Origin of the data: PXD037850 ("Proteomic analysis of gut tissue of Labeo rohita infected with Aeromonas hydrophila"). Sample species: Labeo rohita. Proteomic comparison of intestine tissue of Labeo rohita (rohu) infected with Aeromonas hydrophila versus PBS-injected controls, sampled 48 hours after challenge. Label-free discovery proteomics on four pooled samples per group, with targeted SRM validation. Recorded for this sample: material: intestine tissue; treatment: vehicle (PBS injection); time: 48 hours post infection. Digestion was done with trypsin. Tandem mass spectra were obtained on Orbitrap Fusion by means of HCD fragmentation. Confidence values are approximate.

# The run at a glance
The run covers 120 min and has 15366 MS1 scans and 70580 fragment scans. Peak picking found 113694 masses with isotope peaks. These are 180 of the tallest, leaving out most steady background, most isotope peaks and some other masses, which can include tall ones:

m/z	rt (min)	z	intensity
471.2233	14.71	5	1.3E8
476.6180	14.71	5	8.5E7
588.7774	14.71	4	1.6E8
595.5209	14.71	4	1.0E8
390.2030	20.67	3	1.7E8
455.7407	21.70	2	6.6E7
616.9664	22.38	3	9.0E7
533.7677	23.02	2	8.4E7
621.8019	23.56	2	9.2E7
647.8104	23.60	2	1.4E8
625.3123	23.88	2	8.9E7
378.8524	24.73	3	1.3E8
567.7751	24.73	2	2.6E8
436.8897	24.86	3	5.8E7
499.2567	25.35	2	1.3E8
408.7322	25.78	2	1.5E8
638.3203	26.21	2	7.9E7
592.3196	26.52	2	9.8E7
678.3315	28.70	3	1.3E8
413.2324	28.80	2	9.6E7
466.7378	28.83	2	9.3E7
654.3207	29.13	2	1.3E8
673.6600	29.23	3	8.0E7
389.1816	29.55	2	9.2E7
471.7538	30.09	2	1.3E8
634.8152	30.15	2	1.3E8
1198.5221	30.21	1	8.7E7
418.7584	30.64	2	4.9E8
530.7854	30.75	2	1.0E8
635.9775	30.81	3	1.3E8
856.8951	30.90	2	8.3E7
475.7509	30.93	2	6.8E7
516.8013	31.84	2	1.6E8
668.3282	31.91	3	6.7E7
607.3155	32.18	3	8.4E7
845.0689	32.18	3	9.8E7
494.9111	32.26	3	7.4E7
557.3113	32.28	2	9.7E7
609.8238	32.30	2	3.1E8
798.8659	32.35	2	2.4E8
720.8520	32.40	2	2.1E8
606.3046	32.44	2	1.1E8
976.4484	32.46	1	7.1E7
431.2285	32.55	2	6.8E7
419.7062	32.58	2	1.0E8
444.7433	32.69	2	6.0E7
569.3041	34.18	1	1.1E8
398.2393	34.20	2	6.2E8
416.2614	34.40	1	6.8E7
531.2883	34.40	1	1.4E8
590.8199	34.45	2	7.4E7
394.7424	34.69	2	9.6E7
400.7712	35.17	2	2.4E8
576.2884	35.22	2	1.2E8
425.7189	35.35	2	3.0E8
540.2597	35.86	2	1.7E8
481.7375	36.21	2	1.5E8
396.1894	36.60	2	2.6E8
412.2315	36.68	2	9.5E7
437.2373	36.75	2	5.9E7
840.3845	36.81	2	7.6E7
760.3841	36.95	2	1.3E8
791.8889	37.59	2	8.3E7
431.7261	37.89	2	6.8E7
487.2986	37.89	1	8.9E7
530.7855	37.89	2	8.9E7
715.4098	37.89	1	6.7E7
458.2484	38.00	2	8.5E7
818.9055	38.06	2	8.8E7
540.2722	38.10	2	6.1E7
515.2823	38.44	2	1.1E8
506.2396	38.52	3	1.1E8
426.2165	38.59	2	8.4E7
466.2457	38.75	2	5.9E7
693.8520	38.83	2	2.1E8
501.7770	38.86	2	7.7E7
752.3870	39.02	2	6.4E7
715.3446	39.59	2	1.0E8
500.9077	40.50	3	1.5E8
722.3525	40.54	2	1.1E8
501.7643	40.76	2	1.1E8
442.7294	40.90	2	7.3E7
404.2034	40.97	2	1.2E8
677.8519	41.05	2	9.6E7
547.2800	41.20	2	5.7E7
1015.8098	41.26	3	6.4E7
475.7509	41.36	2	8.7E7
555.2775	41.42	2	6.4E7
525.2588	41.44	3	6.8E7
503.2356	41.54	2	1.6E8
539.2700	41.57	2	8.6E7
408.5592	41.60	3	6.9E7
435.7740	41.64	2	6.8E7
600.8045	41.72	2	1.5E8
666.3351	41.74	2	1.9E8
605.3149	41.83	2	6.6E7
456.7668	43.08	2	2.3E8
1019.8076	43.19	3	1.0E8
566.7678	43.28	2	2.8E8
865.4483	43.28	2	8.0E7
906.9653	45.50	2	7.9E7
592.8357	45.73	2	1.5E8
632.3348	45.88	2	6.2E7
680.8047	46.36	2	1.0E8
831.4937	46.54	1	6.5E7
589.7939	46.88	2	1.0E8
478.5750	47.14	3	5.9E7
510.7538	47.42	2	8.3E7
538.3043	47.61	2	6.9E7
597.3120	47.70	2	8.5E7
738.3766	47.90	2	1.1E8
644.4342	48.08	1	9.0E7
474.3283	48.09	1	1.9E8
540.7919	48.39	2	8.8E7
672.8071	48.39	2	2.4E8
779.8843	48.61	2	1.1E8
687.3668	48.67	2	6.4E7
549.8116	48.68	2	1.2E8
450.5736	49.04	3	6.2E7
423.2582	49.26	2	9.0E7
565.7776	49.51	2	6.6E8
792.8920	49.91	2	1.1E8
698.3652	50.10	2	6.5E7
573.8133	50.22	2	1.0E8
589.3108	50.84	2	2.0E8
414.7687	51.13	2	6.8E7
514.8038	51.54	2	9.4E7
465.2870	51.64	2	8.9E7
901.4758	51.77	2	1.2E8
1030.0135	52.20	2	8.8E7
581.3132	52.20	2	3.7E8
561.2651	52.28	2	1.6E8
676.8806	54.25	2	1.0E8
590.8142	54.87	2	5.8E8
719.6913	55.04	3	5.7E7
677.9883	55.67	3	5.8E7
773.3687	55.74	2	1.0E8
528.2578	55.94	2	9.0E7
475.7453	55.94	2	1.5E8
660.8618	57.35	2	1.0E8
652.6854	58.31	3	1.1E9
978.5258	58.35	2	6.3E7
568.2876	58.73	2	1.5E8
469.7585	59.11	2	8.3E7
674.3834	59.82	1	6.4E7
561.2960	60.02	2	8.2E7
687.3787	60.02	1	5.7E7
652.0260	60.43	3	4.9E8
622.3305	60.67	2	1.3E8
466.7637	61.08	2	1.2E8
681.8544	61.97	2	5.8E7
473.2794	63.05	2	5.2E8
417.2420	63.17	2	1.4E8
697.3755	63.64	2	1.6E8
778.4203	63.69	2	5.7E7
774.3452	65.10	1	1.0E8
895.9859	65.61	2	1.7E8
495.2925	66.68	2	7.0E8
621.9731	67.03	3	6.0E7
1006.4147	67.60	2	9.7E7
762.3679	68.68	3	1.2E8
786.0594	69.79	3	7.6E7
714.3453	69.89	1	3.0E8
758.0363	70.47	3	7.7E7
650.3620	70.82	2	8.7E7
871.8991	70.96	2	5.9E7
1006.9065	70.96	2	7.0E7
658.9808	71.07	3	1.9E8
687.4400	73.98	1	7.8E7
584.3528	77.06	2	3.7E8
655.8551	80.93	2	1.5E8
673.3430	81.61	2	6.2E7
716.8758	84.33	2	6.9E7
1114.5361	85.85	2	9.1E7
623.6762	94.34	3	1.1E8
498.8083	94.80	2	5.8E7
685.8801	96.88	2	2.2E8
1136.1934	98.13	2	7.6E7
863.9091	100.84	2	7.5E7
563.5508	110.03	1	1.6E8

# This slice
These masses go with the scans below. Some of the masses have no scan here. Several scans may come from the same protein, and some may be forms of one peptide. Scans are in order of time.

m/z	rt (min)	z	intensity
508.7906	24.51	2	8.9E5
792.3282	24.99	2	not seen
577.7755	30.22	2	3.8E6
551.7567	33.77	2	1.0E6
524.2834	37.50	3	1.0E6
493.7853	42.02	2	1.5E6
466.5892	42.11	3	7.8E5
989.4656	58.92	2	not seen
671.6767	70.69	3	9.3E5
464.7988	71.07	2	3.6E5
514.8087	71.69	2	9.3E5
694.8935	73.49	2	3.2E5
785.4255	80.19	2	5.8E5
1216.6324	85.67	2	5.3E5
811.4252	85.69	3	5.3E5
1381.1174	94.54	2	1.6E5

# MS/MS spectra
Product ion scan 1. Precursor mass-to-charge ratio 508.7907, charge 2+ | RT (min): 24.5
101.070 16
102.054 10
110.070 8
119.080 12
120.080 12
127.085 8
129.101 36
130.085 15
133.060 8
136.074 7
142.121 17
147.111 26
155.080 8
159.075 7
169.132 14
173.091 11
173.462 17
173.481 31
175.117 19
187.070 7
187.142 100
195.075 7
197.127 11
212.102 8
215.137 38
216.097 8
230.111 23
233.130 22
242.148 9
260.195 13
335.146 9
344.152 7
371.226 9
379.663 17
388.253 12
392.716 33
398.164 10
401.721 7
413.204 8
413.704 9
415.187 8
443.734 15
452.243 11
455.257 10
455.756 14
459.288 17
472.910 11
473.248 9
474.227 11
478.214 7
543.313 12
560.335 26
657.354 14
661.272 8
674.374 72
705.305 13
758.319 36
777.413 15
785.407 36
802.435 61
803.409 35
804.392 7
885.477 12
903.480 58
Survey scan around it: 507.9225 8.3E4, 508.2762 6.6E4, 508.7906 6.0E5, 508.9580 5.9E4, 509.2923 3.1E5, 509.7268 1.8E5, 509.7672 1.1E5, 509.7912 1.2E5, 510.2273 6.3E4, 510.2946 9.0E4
Peak labels: 101.070 (immonium Q); 129.101 (y1-H2O); 130.085 (y1-NH3); 147.111 (y1); 155.080 (internal TA-H2O); 173.091 (internal TA); 187.142 (a2); 197.127 (b2-H2O); 212.102 (internal TQ-H2O); 215.137 (b2); 216.097 (internal NT); 230.111 (internal TQ); 242.148 (internal QI); 260.195 (y2); 344.152 (internal TQN); 371.226 (y3-NH3); 388.253 (y3); 392.716 (y7-H2O++); 401.721 (y7++); 415.187 (internal QNTA); 443.734 (y8-NH3++); 452.243 (y8++); 459.288 (y4); 543.313 (y5-NH3); 560.335 (y5); 657.354 (y6-NH3); 674.374 (y6); 785.407 (y7-NH3); 802.435 (y7); 885.477 (y8-H2O); 903.480 (y8)
Candidate: ITQNTAQIK - 0.99

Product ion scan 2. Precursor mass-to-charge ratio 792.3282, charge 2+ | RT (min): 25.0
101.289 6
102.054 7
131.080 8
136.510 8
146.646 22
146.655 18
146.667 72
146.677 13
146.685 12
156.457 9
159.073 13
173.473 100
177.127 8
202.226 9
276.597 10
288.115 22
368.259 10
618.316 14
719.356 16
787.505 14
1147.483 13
Peak labels: 102.054 (immonium E); 131.080 (a2); 159.073 (b2); 288.115 (b3); 618.316 (y7); 719.356 (y8); 1147.483 (y12-H2O)
Candidate: SAEMDSDETGGSAAQK - 0.90

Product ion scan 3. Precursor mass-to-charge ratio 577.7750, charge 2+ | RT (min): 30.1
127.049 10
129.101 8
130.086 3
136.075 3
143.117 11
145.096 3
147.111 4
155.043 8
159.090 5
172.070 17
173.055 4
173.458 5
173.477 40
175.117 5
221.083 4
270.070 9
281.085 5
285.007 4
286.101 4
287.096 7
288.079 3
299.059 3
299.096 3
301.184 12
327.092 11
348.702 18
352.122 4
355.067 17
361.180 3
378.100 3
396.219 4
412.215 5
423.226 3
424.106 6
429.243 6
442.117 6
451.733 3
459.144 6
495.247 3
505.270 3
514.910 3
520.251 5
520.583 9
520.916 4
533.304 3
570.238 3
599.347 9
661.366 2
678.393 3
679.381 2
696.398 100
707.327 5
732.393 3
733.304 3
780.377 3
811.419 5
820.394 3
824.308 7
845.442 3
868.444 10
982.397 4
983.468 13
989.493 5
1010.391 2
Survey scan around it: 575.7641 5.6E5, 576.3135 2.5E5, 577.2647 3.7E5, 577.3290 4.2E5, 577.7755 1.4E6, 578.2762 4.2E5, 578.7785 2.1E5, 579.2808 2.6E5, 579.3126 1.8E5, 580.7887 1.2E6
Peak labels: nothing assigned
Candidate: unidentified

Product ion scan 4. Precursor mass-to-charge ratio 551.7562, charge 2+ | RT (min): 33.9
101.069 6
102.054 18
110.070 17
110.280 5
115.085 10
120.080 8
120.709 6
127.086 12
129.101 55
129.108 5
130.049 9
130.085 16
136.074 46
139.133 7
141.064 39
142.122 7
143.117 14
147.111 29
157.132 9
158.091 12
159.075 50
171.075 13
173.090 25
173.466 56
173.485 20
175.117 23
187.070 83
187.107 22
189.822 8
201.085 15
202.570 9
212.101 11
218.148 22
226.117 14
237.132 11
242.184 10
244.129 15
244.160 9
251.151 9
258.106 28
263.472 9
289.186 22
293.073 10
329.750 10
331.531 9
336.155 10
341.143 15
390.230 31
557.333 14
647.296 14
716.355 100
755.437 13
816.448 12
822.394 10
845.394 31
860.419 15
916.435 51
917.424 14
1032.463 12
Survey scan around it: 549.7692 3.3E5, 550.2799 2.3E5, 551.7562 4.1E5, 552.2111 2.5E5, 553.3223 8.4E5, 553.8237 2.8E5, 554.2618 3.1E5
Peak labels: 102.054 (immonium E); 129.101 (y1-H2O); 130.085 (y1-NH3); 136.074 (immonium Y); 147.111 (y1); 159.075 (a2); 173.090 (internal TA); 187.070 (b2); 201.085 (internal AE); 218.148 (y2); 226.117 (internal TAA-H2O); 244.129 (internal TAA); 258.106 (b3); 289.186 (y3); 336.155 (internal YTA); 390.230 (y4); 716.355 (y6); 845.394 (y7); 916.435 (y8)
Candidate: ADAEYYTAAK - 0.99

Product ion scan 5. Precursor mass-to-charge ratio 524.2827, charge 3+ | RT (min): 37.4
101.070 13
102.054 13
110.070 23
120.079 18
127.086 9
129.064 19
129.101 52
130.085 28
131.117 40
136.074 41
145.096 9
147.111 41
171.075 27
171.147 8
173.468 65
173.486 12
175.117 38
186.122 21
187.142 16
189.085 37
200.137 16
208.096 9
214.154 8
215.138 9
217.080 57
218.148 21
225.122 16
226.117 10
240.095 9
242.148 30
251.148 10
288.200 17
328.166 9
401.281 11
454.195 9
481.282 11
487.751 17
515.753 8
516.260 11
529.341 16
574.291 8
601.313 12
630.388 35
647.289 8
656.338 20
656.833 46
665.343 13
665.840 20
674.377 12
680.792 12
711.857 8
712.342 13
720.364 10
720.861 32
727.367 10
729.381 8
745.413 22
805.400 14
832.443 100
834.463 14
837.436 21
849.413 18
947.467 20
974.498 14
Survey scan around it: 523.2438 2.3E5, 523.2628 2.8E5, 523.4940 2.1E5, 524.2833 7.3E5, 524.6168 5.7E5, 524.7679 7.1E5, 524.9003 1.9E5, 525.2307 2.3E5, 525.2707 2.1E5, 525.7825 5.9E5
Peak labels: 101.070 (immonium Q); 110.070 (immonium H); 129.101 (y1-H2O); 130.085 (y1-NH3); 136.074 (immonium Y); 147.111 (y1); 200.137 (y2-H2O); 214.154 (a2); 218.148 (y2); 225.122 (b2-NH3); 242.148 (b2); 487.751 (y8++); 601.313 (y10++); 656.338 (y11-H2O++); 656.833 (y11-NH3++); 665.343 (y11++); 665.840 (y11++ 13C); 674.377 (y6); 720.364 (y12-H2O++); 720.861 (y12-NH3++); 837.436 (y7); 974.498 (y8)
Candidate: LQQVQHYTNQLAK - 0.99

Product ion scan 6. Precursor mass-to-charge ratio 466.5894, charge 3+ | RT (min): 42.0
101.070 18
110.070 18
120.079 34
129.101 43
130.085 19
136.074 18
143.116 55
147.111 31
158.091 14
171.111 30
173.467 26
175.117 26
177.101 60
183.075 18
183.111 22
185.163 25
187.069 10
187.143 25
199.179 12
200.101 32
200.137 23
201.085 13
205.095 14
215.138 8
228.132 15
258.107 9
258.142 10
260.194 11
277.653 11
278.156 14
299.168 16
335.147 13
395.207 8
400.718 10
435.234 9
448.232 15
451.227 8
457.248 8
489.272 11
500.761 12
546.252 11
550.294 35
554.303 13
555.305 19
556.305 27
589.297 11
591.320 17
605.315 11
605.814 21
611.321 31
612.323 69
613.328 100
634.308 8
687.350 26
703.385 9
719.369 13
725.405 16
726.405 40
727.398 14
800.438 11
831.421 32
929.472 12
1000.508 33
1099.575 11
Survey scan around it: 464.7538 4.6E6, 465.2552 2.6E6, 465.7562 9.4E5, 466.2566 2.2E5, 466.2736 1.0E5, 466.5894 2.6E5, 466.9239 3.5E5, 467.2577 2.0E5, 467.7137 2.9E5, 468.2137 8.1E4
Peak labels: 101.070 (immonium Q); 110.070 (immonium H); 120.079 (immonium F); 129.101 (y1-H2O); 130.085 (y1-NH3); 143.116 (a2); 147.111 (y1); 171.111 (b2); 258.142 (y2-NH3); 299.168 (b3); 400.718 (y6++); 451.227 (internal AEIH); 500.761 (y8++); 550.294 (y4); 605.315 (y10-H2O++); 605.814 (y10-NH3++); 687.350 (y5); 800.438 (y6); 831.421 (b8-NH3); 929.472 (y7); 1000.508 (y8); 1099.575 (y9)
Candidate: VAQVAEIHFQQK - 0.99

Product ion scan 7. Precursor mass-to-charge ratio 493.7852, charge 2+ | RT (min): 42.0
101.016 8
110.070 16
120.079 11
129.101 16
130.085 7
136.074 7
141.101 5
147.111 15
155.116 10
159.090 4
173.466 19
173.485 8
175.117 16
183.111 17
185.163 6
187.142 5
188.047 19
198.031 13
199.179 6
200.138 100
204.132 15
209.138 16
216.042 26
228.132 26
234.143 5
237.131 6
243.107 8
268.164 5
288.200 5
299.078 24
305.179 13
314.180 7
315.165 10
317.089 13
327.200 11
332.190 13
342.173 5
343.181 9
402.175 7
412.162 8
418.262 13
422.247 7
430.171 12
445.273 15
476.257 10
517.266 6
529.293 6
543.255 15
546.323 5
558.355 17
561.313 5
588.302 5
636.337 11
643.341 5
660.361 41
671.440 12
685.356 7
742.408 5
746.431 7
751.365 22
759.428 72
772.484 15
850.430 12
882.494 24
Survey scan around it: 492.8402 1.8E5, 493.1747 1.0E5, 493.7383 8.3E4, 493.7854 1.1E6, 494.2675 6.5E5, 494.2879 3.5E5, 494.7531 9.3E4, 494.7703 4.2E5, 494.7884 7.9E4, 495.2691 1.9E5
Peak labels: 129.101 (y1-H2O); 130.085 (y1-NH3); 147.111 (y1); 200.138 (a2); 228.132 (b2); 305.179 (y3); 327.200 (b3); 342.173 (internal VNQ); 418.262 (y4); 529.293 (y5-NH3); 546.323 (y5); 643.341 (y6-NH3); 660.361 (y6); 742.408 (y7-NH3); 759.428 (y7)
Candidate: NLVNQLGTK - 0.99

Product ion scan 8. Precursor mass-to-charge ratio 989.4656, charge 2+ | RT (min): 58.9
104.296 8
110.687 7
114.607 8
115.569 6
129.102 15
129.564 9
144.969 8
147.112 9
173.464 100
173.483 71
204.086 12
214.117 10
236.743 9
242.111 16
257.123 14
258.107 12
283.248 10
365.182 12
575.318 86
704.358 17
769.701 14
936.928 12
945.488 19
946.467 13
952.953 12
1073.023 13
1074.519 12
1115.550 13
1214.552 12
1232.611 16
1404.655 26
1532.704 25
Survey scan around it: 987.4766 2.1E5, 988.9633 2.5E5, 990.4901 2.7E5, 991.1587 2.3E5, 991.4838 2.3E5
Peak labels: 129.102 (y1-H2O); 147.112 (y1); 242.111 (b3-H2O); 257.123 (internal AGQ); 365.182 (y3); 575.318 (y5); 704.358 (y6); 936.928 (y19-NH3++); 1232.611 (y11); 1404.655 (y13); 1532.704 (y15)
Candidate: STAGQGAGDSAEQLEPLSMK selected as M+1 - 0.90

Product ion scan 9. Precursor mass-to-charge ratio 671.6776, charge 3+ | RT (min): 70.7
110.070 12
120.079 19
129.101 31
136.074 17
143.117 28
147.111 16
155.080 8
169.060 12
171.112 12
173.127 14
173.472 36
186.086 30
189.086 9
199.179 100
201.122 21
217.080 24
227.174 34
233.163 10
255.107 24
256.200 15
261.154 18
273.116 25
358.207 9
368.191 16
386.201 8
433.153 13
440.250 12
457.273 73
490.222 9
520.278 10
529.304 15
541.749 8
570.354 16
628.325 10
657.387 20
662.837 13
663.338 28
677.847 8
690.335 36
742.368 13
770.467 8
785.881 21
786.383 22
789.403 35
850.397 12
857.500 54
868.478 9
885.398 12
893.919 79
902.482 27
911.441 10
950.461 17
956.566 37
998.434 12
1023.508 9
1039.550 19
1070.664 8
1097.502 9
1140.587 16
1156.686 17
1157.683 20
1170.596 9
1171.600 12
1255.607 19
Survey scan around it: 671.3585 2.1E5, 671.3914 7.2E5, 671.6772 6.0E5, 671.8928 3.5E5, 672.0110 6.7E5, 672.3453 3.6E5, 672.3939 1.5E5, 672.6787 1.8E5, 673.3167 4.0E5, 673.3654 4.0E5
Peak labels: 110.070 (immonium H); 199.179 (a2); 227.174 (b2); 273.116 (y2-NH3); 386.201 (y7-H2O++); 433.153 (internal SESE); 490.222 (y4); 520.278 (y9++); 677.847 (y12++); 690.335 (y6); 742.368 (y13++); 785.881 (y14++); 786.383 (y14++ 13C); 789.403 (y7); 850.397 (y15++); 885.398 (y16-NH3++); 893.919 (y16++); 902.482 (y8); 950.461 (y17++); 1039.550 (y9); 1140.587 (y10); 1255.607 (y11)
Candidate: ILSESEVDTHLVSLAERD - 0.99

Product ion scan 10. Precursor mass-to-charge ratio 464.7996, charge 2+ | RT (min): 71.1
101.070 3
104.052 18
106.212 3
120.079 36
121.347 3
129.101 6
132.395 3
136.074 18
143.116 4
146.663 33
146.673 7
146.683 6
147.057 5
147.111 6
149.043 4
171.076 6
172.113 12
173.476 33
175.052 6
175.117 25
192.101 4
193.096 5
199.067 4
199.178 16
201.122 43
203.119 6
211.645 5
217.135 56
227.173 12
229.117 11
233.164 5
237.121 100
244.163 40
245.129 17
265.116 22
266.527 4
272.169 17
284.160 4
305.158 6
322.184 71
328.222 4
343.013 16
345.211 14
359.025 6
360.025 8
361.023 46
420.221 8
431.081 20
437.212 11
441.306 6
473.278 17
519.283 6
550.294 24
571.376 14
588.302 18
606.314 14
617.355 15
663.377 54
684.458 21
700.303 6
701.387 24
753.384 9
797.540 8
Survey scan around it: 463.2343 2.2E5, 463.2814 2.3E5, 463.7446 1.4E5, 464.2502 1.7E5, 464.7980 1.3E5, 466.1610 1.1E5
Peak labels: 104.052 (immonium M); 129.101 (y1-H2O); 147.111 (y1); 217.135 (a2); 244.163 (y2); 245.129 (b2); 345.211 (y3); 571.376 (y5); 684.458 (y6); 797.540 (y7)
Candidate: MLLLITPK - 0.99

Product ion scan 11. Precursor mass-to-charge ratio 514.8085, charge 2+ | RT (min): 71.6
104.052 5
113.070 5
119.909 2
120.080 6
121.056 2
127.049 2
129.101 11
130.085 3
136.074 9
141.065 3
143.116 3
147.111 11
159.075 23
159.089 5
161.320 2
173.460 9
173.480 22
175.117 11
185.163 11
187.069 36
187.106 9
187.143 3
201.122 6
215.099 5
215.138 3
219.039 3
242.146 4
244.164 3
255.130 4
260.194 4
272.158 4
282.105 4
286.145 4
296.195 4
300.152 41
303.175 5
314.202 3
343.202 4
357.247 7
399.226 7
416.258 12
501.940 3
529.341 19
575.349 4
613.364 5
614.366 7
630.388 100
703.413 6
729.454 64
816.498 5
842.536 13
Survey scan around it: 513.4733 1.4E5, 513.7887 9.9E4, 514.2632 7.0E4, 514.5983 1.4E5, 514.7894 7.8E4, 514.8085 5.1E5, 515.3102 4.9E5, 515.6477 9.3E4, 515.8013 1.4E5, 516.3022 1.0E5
Peak labels: 159.075 (a2); 175.117 (y1); 187.069 (b2); 187.143 (internal TI-CO); 201.122 (internal VT); 215.138 (internal TI); 242.146 (internal LQ); 272.158 (a3); 286.145 (y2-NH3); 296.195 (internal LVT-H2O); 300.152 (b3); 303.175 (y2); 314.202 (internal LVT); 416.258 (y3); 529.341 (y4); 613.364 (y5-NH3); 630.388 (y5); 729.454 (y6); 842.536 (y7)
Candidate: DALVTILQR - 0.99

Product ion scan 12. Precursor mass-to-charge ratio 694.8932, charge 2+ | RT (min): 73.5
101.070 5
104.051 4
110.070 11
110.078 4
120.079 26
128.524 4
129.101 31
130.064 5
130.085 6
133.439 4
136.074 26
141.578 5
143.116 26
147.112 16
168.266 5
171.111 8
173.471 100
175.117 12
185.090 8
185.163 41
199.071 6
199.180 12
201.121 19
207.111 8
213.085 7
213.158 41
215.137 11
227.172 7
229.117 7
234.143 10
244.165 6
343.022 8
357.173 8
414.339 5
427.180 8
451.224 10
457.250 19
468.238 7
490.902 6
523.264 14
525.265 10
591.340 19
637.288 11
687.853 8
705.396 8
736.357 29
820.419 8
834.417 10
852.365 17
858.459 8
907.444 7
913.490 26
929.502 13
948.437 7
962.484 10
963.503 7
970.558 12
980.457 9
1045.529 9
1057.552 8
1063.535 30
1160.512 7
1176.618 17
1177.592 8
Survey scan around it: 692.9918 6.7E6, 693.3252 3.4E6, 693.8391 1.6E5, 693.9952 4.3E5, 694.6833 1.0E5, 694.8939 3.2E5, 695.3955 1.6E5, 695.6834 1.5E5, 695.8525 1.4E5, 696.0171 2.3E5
Peak labels: 101.070 (immonium Q); 120.079 (immonium F); 129.101 (y1-H2O); 130.085 (y1-NH3); 147.112 (y1); 185.163 (a2); 213.158 (b2); 234.143 (y2); 523.264 (y9-H2O++); 591.340 (y5); 705.396 (y6); 834.417 (y7); 962.484 (y8); 1045.529 (y9-H2O); 1063.535 (y9); 1176.618 (y10)
Candidate: VLLTQENPFLSK - 0.99

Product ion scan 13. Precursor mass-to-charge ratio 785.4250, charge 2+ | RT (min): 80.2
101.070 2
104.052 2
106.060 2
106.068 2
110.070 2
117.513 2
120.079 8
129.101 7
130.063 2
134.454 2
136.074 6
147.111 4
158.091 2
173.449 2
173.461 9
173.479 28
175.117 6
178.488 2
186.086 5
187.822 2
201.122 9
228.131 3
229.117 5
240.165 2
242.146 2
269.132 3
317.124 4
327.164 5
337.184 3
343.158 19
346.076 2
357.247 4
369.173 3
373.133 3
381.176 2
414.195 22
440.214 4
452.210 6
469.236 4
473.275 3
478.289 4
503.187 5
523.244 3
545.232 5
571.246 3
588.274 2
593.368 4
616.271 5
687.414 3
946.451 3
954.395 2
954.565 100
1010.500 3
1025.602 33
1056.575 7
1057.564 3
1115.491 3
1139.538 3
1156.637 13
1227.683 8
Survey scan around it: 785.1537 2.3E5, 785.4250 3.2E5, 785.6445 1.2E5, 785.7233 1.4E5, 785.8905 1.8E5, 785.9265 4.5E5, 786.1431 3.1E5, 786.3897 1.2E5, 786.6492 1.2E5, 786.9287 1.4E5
Peak labels: 101.070 (immonium Q); 104.052 (immonium M); 158.091 (y1-NH3); 175.117 (y1); 186.086 (internal NA); 201.122 (a2); 228.131 (internal LN); 229.117 (b2); 242.146 (internal IQ); 317.124 (internal NAM); 343.158 (b3); 414.195 (b4); 473.275 (y4); 545.232 (b5); 588.274 (a6); 616.271 (b6); 687.414 (y6); 954.565 (y9); 1025.602 (y10); 1156.637 (y11); 1227.683 (y12)
Candidate: DLNAMAPGLTIQAVR - 0.99

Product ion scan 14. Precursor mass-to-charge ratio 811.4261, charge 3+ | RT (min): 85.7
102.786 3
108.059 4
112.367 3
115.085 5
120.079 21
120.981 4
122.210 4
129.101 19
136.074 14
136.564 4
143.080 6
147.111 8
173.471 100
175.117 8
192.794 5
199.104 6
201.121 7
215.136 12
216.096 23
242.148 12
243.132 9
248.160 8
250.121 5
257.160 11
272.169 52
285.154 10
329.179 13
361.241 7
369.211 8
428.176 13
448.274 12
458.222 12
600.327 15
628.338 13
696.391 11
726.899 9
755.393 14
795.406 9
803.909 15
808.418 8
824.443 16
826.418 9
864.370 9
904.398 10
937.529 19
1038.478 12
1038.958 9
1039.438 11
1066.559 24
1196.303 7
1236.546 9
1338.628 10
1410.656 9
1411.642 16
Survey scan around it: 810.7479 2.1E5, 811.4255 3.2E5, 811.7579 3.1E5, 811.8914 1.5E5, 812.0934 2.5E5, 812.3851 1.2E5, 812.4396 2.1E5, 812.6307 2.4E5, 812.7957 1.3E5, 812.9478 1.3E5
Peak labels: 120.079 (immonium F); 129.101 (y1-H2O); 147.111 (y1); 216.096 (b2); 248.160 (y2); 329.179 (b3); 361.241 (y3); 369.211 (internal PTVA); 428.176 (internal PGSAD); 448.274 (y4); 458.222 (b4); 696.391 (y6); 755.393 (b7); 795.406 (y15-NH3++); 803.909 (y15++); 808.418 (b8-H2O); 824.443 (y7); 826.418 (b8); 937.529 (y8); 1066.559 (y9); 1236.546 (b13-NH3)
Candidate: SQLEPTVAPGSADIELQTFSITK - 0.99

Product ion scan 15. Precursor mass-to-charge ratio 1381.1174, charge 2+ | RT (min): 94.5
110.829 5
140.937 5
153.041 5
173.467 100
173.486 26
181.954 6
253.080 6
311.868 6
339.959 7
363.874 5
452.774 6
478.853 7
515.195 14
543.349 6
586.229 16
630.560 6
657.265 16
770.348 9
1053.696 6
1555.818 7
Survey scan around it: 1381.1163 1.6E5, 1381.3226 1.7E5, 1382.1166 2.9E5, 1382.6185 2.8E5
Peak labels: nothing assigned
Candidate: unidentified

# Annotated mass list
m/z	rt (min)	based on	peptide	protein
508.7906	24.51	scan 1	ITQNTAQIK	Syntaxin-12 (A0ABQ8LPG3)
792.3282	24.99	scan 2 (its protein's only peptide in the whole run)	SAEMDSDETGGSAAQK	Kinesin-1 heavy chain (A0A498M763) (rests on one peptide)
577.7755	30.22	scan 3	unknown	-
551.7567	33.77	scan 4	ADAEYYTAAK	Erlin-1 (A0ABQ8M6I6)
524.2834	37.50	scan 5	LQQVQHYTNQLAK	Syntaxin-12 (A0ABQ8LPG3)
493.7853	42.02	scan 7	NLVNQLGTK	Syntaxin-12 (A0ABQ8LPG3)
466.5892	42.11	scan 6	VAQVAEIHFQQK	Erlin-1 (A0ABQ8M6I6)
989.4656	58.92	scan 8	STAGQGAGDSAEQLEPLSMK selected as M+1	Erlin-1 (A0ABQ8M6I6)
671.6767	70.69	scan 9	ILSESEVDTHLVSLAERD	Proteasome subunit alpha type (A0ABQ8LQ89)
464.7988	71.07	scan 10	MLLLITPK	Anion exchange protein (A0ABQ8MUB0)
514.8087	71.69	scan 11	DALVTILQR	Anion exchange protein (A0ABQ8MUB0)
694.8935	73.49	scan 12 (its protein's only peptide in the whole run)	VLLTQENPFLSK	tRNA (cytosine(34)-C(5))-methyltransferase (A0A498MNR7) (rests on one peptide)
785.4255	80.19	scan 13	DLNAMAPGLTIQAVR	Erlin-1 (A0ABQ8M6I6)
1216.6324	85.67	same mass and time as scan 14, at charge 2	SQLEPTVAPGSADIELQTFSITK	Anion exchange protein (A0ABQ8MUB0)
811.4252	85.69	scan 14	SQLEPTVAPGSADIELQTFSITK	Anion exchange protein (A0ABQ8MUB0)
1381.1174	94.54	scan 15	unknown	-

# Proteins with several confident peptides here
- Scans 1, 5 and 7: 3 peptides of Syntaxin-12 (H4Q32_005791, A0ABQ8LPG3). These scans cover residues 65-82 and 92-104 of its 292 residues.
- Scans 4, 6, 8 and 13: 4 peptides of Erlin-1 (H4Q32_009212, A0ABQ8M6I6). These scans cover residues 145-159, 211-222, 248-257 and 303-322 of its 337 residues.
- Scans 10, 11 and 14: 3 peptides of Anion exchange protein (H4Q32_010295, A0ABQ8MUB0). These scans cover residues 202-210, 213-235 and 848-855 of its 968 residues.